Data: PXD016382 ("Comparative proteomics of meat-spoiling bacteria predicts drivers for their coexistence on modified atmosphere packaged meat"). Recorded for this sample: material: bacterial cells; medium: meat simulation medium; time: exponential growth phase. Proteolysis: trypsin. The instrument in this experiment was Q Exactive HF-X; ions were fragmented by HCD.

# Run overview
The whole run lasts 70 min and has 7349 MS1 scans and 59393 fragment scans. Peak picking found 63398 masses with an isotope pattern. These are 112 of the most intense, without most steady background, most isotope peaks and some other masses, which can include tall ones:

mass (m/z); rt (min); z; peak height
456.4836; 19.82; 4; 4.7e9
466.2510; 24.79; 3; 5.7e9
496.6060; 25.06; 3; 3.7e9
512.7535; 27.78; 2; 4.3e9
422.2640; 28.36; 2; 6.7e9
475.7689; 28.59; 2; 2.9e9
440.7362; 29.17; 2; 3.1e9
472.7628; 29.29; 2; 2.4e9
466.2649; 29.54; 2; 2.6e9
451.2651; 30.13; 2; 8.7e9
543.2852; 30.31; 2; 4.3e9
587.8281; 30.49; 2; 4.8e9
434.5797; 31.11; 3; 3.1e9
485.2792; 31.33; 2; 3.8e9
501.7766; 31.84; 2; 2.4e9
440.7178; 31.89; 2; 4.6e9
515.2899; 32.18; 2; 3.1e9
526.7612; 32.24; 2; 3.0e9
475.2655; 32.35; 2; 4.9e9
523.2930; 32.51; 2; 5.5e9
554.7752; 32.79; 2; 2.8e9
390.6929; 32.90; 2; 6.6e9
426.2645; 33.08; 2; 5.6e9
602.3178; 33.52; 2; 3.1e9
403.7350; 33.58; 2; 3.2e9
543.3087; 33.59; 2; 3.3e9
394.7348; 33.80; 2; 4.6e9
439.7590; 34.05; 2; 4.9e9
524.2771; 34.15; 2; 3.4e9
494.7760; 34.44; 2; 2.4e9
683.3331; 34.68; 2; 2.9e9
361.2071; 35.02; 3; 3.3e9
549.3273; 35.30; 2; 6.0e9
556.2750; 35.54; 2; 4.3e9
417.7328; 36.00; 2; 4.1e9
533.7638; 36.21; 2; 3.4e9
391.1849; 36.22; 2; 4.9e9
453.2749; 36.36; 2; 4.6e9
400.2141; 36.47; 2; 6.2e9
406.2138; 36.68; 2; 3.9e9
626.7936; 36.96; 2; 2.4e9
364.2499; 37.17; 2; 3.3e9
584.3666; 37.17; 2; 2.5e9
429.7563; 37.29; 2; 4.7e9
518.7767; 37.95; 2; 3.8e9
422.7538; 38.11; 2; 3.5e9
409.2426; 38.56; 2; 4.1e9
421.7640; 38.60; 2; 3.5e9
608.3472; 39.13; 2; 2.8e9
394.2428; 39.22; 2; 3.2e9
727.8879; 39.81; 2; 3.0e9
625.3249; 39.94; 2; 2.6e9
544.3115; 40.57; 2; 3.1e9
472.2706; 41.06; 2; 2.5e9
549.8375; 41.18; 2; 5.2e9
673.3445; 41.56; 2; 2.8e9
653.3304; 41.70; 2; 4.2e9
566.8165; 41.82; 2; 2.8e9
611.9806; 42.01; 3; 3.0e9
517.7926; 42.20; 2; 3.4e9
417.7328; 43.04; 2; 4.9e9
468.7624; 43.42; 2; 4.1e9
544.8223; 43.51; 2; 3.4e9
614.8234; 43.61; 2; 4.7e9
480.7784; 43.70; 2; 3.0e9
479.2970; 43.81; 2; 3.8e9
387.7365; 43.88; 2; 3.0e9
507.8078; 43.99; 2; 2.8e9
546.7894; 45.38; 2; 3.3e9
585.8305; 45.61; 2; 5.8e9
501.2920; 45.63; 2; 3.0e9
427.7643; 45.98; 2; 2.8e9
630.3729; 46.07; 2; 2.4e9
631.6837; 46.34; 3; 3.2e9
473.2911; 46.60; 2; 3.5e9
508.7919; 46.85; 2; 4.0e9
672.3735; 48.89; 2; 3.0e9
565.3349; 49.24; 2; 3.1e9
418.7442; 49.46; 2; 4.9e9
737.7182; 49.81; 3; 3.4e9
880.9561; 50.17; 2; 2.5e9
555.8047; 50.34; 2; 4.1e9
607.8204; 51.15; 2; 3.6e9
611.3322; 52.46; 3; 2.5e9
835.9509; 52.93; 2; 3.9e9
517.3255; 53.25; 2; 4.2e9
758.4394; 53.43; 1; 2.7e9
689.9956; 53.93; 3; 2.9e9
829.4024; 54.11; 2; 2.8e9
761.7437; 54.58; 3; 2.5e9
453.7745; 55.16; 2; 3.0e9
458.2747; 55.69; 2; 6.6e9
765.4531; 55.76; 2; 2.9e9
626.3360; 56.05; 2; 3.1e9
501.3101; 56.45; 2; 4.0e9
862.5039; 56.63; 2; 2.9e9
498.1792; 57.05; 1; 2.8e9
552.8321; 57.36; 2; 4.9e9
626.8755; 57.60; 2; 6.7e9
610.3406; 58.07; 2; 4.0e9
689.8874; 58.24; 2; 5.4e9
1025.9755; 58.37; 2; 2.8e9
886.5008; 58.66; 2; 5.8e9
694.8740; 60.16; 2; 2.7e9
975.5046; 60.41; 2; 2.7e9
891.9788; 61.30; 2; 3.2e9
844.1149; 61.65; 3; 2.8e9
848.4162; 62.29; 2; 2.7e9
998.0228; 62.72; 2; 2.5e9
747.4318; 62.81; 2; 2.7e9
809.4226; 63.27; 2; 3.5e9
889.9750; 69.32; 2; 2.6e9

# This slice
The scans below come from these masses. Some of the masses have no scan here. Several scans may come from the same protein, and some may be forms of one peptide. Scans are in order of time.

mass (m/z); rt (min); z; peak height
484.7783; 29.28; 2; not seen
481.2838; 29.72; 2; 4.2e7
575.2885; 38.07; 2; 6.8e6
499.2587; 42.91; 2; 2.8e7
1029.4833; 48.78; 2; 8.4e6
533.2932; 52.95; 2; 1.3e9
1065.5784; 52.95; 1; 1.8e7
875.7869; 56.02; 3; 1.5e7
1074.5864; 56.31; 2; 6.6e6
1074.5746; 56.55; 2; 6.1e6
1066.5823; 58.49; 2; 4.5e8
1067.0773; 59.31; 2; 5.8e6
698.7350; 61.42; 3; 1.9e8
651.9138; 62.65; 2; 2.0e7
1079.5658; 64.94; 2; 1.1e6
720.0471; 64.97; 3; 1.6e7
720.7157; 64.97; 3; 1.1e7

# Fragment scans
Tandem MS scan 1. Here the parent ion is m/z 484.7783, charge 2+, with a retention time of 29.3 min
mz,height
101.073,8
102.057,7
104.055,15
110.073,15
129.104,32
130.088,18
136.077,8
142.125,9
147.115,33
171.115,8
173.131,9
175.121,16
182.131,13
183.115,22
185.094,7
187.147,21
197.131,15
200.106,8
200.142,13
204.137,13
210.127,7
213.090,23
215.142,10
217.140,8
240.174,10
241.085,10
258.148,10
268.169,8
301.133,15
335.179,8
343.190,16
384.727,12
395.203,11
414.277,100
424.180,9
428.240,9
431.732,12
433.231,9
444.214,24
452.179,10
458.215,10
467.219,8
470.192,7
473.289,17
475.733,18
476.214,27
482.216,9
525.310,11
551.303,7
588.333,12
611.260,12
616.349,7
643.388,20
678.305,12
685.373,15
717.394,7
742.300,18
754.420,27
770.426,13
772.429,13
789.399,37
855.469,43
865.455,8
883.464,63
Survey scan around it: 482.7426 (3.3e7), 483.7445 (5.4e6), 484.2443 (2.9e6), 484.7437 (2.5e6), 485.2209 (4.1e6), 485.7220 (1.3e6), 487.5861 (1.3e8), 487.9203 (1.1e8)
Possible peptides: {"IT[Dehydrated]ETQPGIK": "75%", "ITE[Dehydrated]TQPGIK": "15%"}
Localization is not certain.
From: Elongation factor P (efp, A0A9Q3SXD3)
Fragment annotation (top candidate):
m/z 147.115: y1
m/z 414.277: y4
m/z 643.388: y6
m/z 772.429: y7
m/z 855.469: y8
m/z 428.240: y8²⁺
m/z 197.131: b2
m/z 129.104: y1-H2O
m/z 130.088: y1-NH3
m/z 525.310: y5-NH3
m/z 754.420: y7-H2O
m/z 268.169: int. PGI
m/z 101.073: Imm-Q
m/z 102.057: Imm-E

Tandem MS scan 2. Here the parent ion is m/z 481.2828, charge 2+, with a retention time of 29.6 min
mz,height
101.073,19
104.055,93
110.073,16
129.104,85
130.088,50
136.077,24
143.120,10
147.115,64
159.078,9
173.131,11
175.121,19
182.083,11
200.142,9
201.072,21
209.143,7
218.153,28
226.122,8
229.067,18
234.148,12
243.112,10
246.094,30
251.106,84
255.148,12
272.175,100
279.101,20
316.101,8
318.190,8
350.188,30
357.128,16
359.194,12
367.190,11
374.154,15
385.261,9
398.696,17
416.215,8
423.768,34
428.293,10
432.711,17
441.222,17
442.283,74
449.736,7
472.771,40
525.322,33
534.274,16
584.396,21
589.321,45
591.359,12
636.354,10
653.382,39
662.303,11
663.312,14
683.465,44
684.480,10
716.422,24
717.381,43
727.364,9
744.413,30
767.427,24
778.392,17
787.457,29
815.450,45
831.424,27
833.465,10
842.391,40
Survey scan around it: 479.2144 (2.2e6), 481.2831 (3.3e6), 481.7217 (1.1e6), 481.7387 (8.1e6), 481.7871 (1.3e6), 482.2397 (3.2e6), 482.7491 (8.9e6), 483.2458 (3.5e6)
Possible peptides: {"DYVRPIAK": "99%"}
From: TetR/AcrR family transcriptional regulator (C122C_1525, A0A9Q3SWI6)
Fragment annotation:
m/z 147.115: y1
m/z 218.153: y2
m/z 428.293: y4
m/z 584.396: y5
m/z 683.465: y6
m/z 423.768: y7²⁺
m/z 279.101: b2
m/z 534.274: b4
m/z 744.413: b6
m/z 815.450: b7
m/z 129.104: y1-H2O
m/z 130.088: y1-NH3
m/z 200.142: y2-H2O
m/z 251.106: a2
m/z 716.422: a6
m/z 787.457: a7
m/z 472.771: parent-NH3²⁺
m/z 136.077: Imm-Y

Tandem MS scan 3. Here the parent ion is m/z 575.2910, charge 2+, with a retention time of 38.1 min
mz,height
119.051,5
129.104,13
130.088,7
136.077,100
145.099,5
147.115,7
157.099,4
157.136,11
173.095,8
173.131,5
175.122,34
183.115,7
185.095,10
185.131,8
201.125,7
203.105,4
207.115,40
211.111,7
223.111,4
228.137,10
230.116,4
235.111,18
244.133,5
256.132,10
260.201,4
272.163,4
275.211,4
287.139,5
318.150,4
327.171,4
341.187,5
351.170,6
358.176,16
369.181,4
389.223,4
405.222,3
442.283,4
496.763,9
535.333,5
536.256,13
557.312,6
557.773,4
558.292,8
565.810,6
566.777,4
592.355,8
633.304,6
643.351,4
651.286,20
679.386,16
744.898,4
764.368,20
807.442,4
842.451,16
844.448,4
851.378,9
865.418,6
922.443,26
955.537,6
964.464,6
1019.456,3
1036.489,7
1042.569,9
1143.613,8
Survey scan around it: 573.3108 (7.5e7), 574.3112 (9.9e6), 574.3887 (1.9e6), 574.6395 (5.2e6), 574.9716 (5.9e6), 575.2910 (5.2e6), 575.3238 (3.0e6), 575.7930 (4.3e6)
Possible peptides: {"LNGTLDMTER": "99%"}
From: TetR/AcrR family transcriptional regulator (C122C_1525, A0A9Q3SWI6)
Fragment annotation:
m/z 175.122: y1
m/z 536.256: y4
m/z 651.286: y5
m/z 764.368: y6
m/z 865.418: y7
m/z 922.443: y8
m/z 1036.489: y9
m/z 228.137: b2
m/z 287.139: y2-NH3
m/z 1019.456: y9-NH3
m/z 211.111: b2-NH3
m/z 369.181: b4-NH3
m/z 566.777: parent-NH3²⁺
m/z 272.163: int. GTL

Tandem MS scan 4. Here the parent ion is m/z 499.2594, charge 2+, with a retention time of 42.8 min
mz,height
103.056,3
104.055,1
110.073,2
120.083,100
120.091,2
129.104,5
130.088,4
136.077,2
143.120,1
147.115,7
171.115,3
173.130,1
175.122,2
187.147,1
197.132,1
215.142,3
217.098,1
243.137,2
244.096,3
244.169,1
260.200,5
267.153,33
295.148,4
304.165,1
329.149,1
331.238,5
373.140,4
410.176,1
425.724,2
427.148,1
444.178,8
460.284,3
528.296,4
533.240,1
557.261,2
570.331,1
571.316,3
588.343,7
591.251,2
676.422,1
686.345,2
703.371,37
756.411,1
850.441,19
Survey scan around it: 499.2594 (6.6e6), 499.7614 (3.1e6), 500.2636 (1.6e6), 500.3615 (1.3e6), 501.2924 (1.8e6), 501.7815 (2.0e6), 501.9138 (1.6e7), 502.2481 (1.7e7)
Possible peptides: {"FFDQEALK": "99%"}
From: TetR/AcrR family transcriptional regulator (C122C_1525, A0A9Q3SWI6)
Fragment annotation:
m/z 147.115: y1
m/z 260.200: y2
m/z 331.238: y3
m/z 460.284: y4
m/z 588.343: y5
m/z 703.371: y6
m/z 850.441: y7
m/z 425.724: y7²⁺
m/z 295.148: b2
m/z 410.176: b3
m/z 129.104: y1-H2O
m/z 130.088: y1-NH3
m/z 570.331: y5-H2O
m/z 571.316: y5-NH3
m/z 686.345: y6-NH3
m/z 267.153: a2
m/z 244.096: int. DQ
m/z 329.149: int. QEA
m/z 373.140: int. DQE
m/z 444.178: int. DQEA
m/z 120.083: Imm-F

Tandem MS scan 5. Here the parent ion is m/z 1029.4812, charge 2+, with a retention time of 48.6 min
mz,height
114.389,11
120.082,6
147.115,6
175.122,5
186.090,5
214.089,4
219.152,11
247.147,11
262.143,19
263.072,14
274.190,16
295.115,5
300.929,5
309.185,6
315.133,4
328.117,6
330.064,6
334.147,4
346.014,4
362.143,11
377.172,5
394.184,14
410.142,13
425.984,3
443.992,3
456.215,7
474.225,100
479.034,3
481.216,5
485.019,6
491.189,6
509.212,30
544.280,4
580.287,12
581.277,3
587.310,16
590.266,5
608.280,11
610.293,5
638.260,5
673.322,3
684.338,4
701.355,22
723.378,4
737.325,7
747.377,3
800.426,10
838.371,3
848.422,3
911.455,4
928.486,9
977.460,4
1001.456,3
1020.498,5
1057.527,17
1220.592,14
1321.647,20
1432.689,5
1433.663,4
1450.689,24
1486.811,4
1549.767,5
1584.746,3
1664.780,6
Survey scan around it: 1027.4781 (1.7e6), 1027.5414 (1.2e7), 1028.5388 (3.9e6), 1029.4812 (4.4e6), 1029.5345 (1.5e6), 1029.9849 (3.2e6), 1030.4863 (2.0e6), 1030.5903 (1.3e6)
Possible peptides: {"VFM[Oxidation]DVETYEQVNLPDDK": "99%"}
From: Elongation factor P (efp, A0A9Q3SXD3)
Fragment annotation:
m/z 147.115: y1
m/z 262.143: y2
m/z 377.172: y3
m/z 474.225: y4
m/z 587.310: y5
m/z 701.355: y6
m/z 800.426: y7
m/z 928.486: y8
m/z 1057.527: y9
m/z 1220.592: y10
m/z 1321.647: y11
m/z 1450.689: y12
m/z 1549.767: y13
m/z 1664.780: y14
m/z 247.147: b2
m/z 394.184: b3
m/z 509.212: b4
m/z 608.280: b5
m/z 737.325: b6
m/z 838.371: b7
m/z 1584.746: b13
m/z 456.215: y4-H2O
m/z 911.455: y8-NH3
m/z 1432.689: y12-H2O
m/z 1433.663: y12-NH3
m/z 544.280: b5-CH4SO
m/z 590.266: b5-H2O
m/z 219.152: a2
m/z 481.216: a4
m/z 580.287: a5
m/z 263.072: int. M[Oxidation]D
m/z 295.115: int. FM[Oxidation]
m/z 328.117: int. PDD
m/z 362.143: int. M[Oxidation]DV
m/z 410.142: int. FM[Oxidation]D
m/z 491.189: int. M[Oxidation]DVE
m/z 120.082: Imm-F

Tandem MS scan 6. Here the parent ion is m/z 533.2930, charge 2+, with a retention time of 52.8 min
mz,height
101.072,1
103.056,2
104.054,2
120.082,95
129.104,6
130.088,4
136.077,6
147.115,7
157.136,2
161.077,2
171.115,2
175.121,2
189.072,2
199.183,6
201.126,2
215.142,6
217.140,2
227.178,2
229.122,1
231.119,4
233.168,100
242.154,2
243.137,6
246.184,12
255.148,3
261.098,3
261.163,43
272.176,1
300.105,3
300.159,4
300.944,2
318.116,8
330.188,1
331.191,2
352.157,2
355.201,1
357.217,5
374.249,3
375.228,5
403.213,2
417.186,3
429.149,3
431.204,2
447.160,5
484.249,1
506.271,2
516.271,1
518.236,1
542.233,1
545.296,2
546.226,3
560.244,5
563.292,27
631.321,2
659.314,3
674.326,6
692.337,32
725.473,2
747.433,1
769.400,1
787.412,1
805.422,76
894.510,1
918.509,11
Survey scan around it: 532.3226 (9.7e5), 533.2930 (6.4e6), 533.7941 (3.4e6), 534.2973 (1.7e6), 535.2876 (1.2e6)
Possible peptides: {"FLLEGMEVK": "99%"}
From: Elongation factor P (efp, A0A9Q3SXD3)
Fragment annotation:
m/z 147.115: y1
m/z 246.184: y2
m/z 375.228: y3
m/z 506.271: y4
m/z 563.292: y5
m/z 692.337: y6
m/z 805.422: y7
m/z 403.213: y7²⁺
m/z 918.509: y8
m/z 261.163: b2
m/z 374.249: b3
m/z 129.104: y1-H2O
m/z 130.088: y1-NH3
m/z 357.217: y3-H2O
m/z 674.326: y6-H2O
m/z 787.412: y7-H2O
m/z 233.168: a2
m/z 161.077: int. GM-CO
m/z 189.072: int. GM
m/z 199.183: int. LL-CO
m/z 201.126: int. EV-CO
m/z 215.142: int. LE-CO
m/z 227.178: int. LL
m/z 229.122: int. EV
m/z 243.137: int. LE
m/z 300.105: int. EGM-H2O
m/z 300.159: int. LEG
m/z 318.116: int. EGM
m/z 417.186: int. GMEV
m/z 431.204: int. LEGM
m/z 447.160: int. EGME
m/z 104.054: Imm-M
m/z 120.082: Imm-F

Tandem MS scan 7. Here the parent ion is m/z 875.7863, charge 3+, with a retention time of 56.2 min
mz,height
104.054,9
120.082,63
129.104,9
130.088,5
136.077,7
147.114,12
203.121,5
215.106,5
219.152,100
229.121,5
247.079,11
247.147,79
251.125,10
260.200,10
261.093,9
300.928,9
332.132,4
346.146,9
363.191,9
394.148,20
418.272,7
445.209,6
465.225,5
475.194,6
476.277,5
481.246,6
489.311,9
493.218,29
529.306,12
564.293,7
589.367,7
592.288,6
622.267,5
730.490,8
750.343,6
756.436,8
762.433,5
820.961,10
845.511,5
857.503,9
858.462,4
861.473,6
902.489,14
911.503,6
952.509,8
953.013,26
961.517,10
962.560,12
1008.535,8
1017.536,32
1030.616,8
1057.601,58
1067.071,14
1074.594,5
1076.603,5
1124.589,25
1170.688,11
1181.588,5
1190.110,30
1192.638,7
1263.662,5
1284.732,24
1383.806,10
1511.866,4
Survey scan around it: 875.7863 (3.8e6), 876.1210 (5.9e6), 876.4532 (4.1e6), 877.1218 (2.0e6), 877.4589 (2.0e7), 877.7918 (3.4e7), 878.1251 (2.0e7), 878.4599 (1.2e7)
Possible peptides: {"VFMDVETYEQVNLPDDKIASALK": "99%"}
From: Elongation factor P (efp, A0A9Q3SXD3)
Fragment annotation:
m/z 147.114: y1
m/z 260.200: y2
m/z 418.272: y4
m/z 489.311: y5
m/z 730.490: y7
m/z 1057.601: y10
m/z 529.306: y10²⁺
m/z 1170.688: y11
m/z 1284.732: y12
m/z 1383.806: y13
m/z 1511.866: y14
m/z 756.436: y14²⁺
m/z 820.961: y15²⁺
m/z 902.489: y16²⁺
m/z 953.013: y17²⁺
m/z 1017.536: y18²⁺
m/z 1067.071: y19²⁺
m/z 1124.589: y20²⁺
m/z 1190.110: y21²⁺
m/z 247.147: b2
m/z 493.218: b4
m/z 592.288: b5
m/z 129.104: y1-H2O
m/z 130.088: y1-NH3
m/z 1008.535: y18-H2O²⁺
m/z 1181.588: y21-NH3²⁺
m/z 219.152: a2
m/z 465.225: a4
m/z 564.293: a5
m/z 215.106: int. DV
m/z 229.121: int. VE
m/z 247.079: int. MD
m/z 346.146: int. MDV
m/z 394.148: int. FMD
m/z 475.194: int. MDVE
m/z 104.054: Imm-M
m/z 120.082: Imm-F
m/z 136.077: Imm-Y
Likely interfering peptide: MEANLDNPYILITDK [z=2] - b2 261.093, b3 332.132, y3 363.191, y4 476.277, y5 589.367

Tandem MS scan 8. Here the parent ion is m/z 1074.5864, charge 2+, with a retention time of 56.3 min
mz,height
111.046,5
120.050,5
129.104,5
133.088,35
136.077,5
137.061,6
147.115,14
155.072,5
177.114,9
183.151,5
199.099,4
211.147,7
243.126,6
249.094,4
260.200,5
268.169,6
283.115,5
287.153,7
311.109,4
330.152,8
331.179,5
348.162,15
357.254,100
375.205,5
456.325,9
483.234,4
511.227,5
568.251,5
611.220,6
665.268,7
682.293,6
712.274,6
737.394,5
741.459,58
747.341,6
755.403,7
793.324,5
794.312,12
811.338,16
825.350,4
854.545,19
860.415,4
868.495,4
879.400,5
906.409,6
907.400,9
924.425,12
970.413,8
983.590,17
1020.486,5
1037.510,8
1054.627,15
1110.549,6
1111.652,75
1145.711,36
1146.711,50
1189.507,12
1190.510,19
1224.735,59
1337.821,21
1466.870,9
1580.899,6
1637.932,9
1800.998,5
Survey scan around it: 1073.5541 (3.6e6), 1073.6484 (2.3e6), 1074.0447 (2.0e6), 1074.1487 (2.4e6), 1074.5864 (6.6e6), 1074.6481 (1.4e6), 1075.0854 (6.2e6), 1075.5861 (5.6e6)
Possible peptides: {"VTM[Oxidation]YGNEILGAELPSTVPLK": "90%"}
From: Elongation factor P (efp, A0A9Q3SXD3)
Fragment annotation:
m/z 147.115: y1
m/z 260.200: y2
m/z 357.254: y3
m/z 456.325: y4
m/z 741.459: y7
m/z 854.545: y8
m/z 983.590: y9
m/z 1054.627: y10
m/z 1111.652: y11
m/z 1224.735: y12
m/z 1337.821: y13
m/z 1466.870: y14
m/z 1580.899: y15
m/z 1637.932: y16
m/z 1800.998: y17
m/z 348.162: b3
m/z 511.227: b4
m/z 568.251: b5
m/z 682.293: b6
m/z 811.338: b7
m/z 924.425: b8
m/z 1037.510: b9
m/z 129.104: y1-H2O
m/z 330.152: b3-H2O
m/z 665.268: b6-NH3
m/z 747.341: b7-CH4SO
m/z 793.324: b7-H2O
m/z 794.312: b7-NH3
m/z 906.409: b8-H2O
m/z 907.400: b8-NH3
m/z 1020.486: b9-NH3
m/z 483.234: a4
m/z 183.151: int. LP-CO
m/z 211.147: int. LP
m/z 249.094: int. TM[Oxidation]
m/z 283.115: int. M[Oxidation]Y-CO
m/z 311.109: int. M[Oxidation]Y
m/z 136.077: Imm-Y

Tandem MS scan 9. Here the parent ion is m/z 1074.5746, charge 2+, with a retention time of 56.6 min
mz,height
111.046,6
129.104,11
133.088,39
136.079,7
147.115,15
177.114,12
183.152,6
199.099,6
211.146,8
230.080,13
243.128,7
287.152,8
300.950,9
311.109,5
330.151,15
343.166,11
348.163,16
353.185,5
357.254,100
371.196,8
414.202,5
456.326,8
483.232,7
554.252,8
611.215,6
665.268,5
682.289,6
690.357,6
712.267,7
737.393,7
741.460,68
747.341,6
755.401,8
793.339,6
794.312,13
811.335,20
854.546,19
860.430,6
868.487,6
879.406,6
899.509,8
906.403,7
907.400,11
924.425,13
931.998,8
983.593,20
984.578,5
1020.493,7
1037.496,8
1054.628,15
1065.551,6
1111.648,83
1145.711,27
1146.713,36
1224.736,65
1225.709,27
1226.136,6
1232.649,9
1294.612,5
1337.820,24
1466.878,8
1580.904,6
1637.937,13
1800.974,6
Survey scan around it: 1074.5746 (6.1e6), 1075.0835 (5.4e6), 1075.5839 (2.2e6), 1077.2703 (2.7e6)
Same precursor as scan 8 and at about the same time. Recurring here: scan 8's y8, y9, y10, y11, y12, y13, y15 and y16.
Possible peptides: {"VTM[Oxidation]YGNEILGAELPSTVPLK": "90%"}
From: Elongation factor P (efp, A0A9Q3SXD3)
Fragment annotation:
m/z 147.115: y1
m/z 357.254: y3
m/z 456.326: y4
m/z 741.460: y7
m/z 854.546: y8
m/z 983.593: y9
m/z 1054.628: y10
m/z 1111.648: y11
m/z 1224.736: y12
m/z 1337.820: y13
m/z 1580.904: y15
m/z 1637.937: y16
m/z 348.163: b3
m/z 682.289: b6
m/z 811.335: b7
m/z 924.425: b8
m/z 1294.612: b12
m/z 129.104: y1-H2O
m/z 330.151: b3-H2O
m/z 665.268: b6-NH3
m/z 747.341: b7-CH4SO
m/z 794.312: b7-NH3
m/z 860.430: b8-CH4SO
m/z 907.400: b8-NH3
m/z 1020.493: b9-NH3
m/z 183.152: int. LP-CO
m/z 211.146: int. LP
m/z 311.109: int. M[Oxidation]Y
m/z 371.196: int. LGAE
m/z 414.202: int. GNEI
m/z 136.079: Imm-Y

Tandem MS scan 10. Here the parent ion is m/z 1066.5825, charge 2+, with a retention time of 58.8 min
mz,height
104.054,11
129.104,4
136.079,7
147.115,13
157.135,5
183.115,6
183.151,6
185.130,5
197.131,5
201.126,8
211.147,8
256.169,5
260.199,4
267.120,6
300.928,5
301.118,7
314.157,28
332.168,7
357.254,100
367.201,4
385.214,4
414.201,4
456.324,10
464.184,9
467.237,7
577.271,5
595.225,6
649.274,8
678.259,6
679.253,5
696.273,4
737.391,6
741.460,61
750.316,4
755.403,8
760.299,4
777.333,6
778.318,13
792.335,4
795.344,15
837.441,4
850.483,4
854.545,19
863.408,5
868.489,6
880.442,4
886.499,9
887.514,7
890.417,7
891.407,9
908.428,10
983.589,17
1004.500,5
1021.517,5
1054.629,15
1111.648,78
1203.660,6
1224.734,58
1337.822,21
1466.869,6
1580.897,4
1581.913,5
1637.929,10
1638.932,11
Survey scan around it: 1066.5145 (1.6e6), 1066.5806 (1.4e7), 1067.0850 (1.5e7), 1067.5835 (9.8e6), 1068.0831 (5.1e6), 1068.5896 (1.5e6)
Against scan 9, this peptide measures about 15.98 Da lighter. Recurring here: that scan's y8, y9, y10, y11, y12, y13, y15 and y16. Moved by the same mass: that scan's b7 to 795.344, b8 to 908.428.
Possible peptides: {"VTMYGNEILGAELPSTVPLK": "99%"}
From: Elongation factor P (efp, A0A9Q3SXD3)
Fragment annotation:
m/z 147.115: y1
m/z 260.199: y2
m/z 357.254: y3
m/z 456.324: y4
m/z 741.460: y7
m/z 854.545: y8
m/z 983.589: y9
m/z 1054.629: y10
m/z 1111.648: y11
m/z 1224.734: y12
m/z 1337.822: y13
m/z 1466.869: y14
m/z 1580.897: y15
m/z 1637.929: y16
m/z 201.126: b2
m/z 332.168: b3
m/z 795.344: b7
m/z 908.428: b8
m/z 1021.517: b9
m/z 129.104: y1-H2O
m/z 183.115: b2-H2O
m/z 314.157: b3-H2O
m/z 649.274: b6-NH3
m/z 777.333: b7-H2O
m/z 778.318: b7-NH3
m/z 890.417: b8-H2O
m/z 891.407: b8-NH3
m/z 183.151: int. LP-CO
m/z 197.131: int. VP
m/z 211.147: int. LP
m/z 301.118: int. GNE
m/z 385.214: int. PSTV
m/z 414.201: int. GNEI
m/z 464.184: int. YGNE
m/z 104.054: Imm-M
m/z 136.079: Imm-Y
m/z 1581.913: y15+i
m/z 1638.932: y16+i

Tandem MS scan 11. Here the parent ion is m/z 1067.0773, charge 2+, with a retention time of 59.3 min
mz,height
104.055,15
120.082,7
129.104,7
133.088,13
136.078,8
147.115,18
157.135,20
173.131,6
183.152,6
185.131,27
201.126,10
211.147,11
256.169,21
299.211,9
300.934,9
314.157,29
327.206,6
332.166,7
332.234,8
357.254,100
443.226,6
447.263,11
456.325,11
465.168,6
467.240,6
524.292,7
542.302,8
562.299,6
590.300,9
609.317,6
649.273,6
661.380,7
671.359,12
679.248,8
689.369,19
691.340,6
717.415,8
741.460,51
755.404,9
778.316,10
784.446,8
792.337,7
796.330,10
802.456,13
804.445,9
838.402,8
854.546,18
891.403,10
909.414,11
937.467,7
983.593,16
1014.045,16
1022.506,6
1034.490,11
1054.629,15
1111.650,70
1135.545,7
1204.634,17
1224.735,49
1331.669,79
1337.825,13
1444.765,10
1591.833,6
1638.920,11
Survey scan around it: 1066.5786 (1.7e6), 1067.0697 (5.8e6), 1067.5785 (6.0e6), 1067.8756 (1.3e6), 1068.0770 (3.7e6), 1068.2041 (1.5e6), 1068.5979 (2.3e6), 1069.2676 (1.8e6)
Compared with scan 10, this peptide measures about 0.99 Da heavier. Shared peaks include that scan's y4, y7, y8, y9, y10, y11, y12 and y13. Shifted by that mass: scan 10's b7 to 796.330, b8 to 909.414, b9 to 1022.506, y16 to 1638.920.
Possible peptides: {"VTMYGN[Deamidated]EILGAELPSTVPLK": "95%"}
From: Elongation factor P (efp, A0A9Q3SXD3)
Fragment annotation:
m/z 147.115: y1
m/z 357.254: y3
m/z 456.325: y4
m/z 741.460: y7
m/z 854.546: y8
m/z 983.593: y9
m/z 1054.629: y10
m/z 1111.650: y11
m/z 1224.735: y12
m/z 1337.825: y13
m/z 1638.920: y16
m/z 201.126: b2
m/z 332.166: b3
m/z 796.330: b7
m/z 909.414: b8
m/z 1022.506: b9
m/z 129.104: y1-H2O
m/z 314.157: b3-H2O
m/z 649.273: b6-H2O
m/z 778.316: b7-H2O
m/z 891.403: b8-H2O
m/z 173.131: a2
m/z 183.152: int. LP-CO
m/z 211.147: int. LP
m/z 465.168: int. YGN[Deamidated]E
m/z 104.055: Imm-M
m/z 136.078: Imm-Y

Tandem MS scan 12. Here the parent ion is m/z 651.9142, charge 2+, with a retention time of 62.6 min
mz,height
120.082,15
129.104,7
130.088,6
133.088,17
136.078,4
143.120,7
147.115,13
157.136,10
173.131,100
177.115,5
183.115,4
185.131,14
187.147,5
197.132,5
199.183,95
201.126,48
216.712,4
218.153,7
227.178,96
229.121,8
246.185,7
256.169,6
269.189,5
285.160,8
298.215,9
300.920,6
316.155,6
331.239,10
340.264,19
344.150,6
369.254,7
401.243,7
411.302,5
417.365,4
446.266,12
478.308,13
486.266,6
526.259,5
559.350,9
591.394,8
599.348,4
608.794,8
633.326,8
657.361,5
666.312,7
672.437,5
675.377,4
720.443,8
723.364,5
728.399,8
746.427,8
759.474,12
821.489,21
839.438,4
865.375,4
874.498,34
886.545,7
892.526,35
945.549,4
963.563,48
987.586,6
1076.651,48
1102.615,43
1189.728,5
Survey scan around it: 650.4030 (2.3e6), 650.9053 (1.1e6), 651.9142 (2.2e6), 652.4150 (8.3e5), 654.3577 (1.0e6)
Possible peptides: {"ILLAATELFLAK": "99%"}
From: TetR/AcrR family transcriptional regulator (C122C_1525, A0A9Q3SWI6)
Fragment annotation:
m/z 147.115: y1
m/z 218.153: y2
m/z 331.239: y3
m/z 478.308: y4
m/z 591.394: y5
m/z 720.443: y6
m/z 821.489: y7
m/z 892.526: y8
m/z 963.563: y9
m/z 1076.651: y10
m/z 1189.728: y11
m/z 227.178: b2
m/z 340.264: b3
m/z 411.302: b4
m/z 129.104: y1-H2O
m/z 130.088: y1-NH3
m/z 201.126: y2-NH3
m/z 945.549: y9-H2O
m/z 199.183: a2
m/z 157.136: int. LA-CO
m/z 185.131: int. LA
m/z 256.169: int. LAA
m/z 298.215: int. LLA
m/z 369.254: int. LLAA
m/z 120.082: Imm-F

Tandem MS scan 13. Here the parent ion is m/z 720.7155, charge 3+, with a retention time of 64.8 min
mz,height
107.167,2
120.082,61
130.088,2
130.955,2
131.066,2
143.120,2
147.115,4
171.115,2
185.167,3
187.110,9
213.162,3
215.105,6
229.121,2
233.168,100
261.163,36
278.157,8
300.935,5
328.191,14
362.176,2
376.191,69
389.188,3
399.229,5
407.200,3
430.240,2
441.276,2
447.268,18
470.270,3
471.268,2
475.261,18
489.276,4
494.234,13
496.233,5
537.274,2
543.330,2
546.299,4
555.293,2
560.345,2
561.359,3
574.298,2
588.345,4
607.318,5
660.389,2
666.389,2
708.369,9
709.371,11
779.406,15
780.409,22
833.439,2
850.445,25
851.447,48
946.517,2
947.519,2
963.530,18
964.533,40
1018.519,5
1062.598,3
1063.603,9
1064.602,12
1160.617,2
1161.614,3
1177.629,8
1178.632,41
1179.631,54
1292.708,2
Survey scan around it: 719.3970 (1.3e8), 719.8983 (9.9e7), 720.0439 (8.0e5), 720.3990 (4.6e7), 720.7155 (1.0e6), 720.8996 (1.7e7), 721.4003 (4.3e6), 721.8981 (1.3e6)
Possible peptides: no confident match

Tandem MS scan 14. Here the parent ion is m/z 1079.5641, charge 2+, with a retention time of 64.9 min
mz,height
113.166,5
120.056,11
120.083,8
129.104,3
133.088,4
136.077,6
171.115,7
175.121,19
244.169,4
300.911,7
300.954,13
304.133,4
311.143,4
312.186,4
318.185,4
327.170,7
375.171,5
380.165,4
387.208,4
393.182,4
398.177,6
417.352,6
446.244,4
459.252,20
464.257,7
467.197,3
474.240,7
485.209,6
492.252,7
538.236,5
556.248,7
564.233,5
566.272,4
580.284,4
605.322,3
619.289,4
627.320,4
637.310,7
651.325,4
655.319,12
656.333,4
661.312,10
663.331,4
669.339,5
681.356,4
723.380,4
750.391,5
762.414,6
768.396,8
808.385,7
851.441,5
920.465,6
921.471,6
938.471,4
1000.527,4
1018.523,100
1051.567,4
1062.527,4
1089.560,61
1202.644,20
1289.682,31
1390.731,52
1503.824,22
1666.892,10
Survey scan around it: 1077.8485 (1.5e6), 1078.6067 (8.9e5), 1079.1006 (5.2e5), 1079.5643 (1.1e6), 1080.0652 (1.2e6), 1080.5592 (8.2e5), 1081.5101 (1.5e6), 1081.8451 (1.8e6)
Possible peptides: {"VASSFYITSLAPLFSDFHR": "99%"}
From: TetR/AcrR family transcriptional regulator (C122C_1525, A0A9Q3SWI6)
Fragment annotation:
m/z 175.121: y1
m/z 312.186: y2
m/z 459.252: y3
m/z 661.312: y5
m/z 808.385: y6
m/z 921.471: y7
m/z 1018.523: y8
m/z 1089.560: y9
m/z 1202.644: y10
m/z 1289.682: y11
m/z 1390.731: y12
m/z 1503.824: y13
m/z 1666.892: y14
m/z 171.115: b2
m/z 492.252: b5
m/z 655.319: b6
m/z 768.396: b7
m/z 327.170: b4-H2O
m/z 474.240: b5-H2O
m/z 637.310: b6-H2O
m/z 750.391: b7-H2O
m/z 851.441: b8-H2O
m/z 938.471: b9-H2O
m/z 1051.567: b10-H2O
m/z 464.257: a5
m/z 627.320: a6
m/z 311.143: int. FY
m/z 380.165: int. SFY-H2O
m/z 393.182: int. ASSF
m/z 398.177: int. SFY
m/z 485.209: int. SSFY
m/z 120.083: Imm-F
m/z 136.077: Imm-Y

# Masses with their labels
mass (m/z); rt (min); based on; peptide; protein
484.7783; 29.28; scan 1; IT[Dehydrated]ETQPGIK (site uncertain); efp
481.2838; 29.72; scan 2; DYVRPIAK; TetR/AcrR family transcriptional regulator (A0A9Q3SWI6)
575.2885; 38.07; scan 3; LNGTLDMTER; TetR/AcrR family transcriptional regulator (A0A9Q3SWI6)
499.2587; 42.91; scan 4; FFDQEALK; TetR/AcrR family transcriptional regulator (A0A9Q3SWI6)
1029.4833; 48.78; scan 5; VFM[Oxidation]DVETYEQVNLPDDK; efp
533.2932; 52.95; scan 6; FLLEGMEVK; efp
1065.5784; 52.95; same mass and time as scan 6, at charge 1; FLLEGMEVK; efp
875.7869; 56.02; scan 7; VFMDVETYEQVNLPDDKIASALK; efp
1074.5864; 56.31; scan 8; VTM[Oxidation]YGNEILGAELPSTVPLK; efp
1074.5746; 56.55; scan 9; VTM[Oxidation]YGNEILGAELPSTVPLK; efp
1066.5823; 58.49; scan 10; VTMYGNEILGAELPSTVPLK; efp
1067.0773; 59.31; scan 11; VTMYGN[Deamidated]EILGAELPSTVPLK; efp
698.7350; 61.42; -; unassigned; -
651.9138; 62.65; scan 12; ILLAATELFLAK; TetR/AcrR family transcriptional regulator (A0A9Q3SWI6)
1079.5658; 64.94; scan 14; VASSFYITSLAPLFSDFHR; TetR/AcrR family transcriptional regulator (A0A9Q3SWI6)
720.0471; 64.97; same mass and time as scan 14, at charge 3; VASSFYITSLAPLFSDFHR; TetR/AcrR family transcriptional regulator (A0A9Q3SWI6)
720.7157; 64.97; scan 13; unassigned; -

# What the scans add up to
- Scans 1, 5, 6, 7, 8, 9, 10 and 11: 5 peptides of Elongation factor P (efp, A0A9Q3SXD3). These scans cover residues 82-142 of its 186 residues.
- Scans 2, 3, 4, 12 and 14: 5 peptides of TetR/AcrR family transcriptional regulator (C122C_1525, A0A9Q3SWI6). These scans cover residues 15-26, 129-144 and 153-181 of its 196 residues.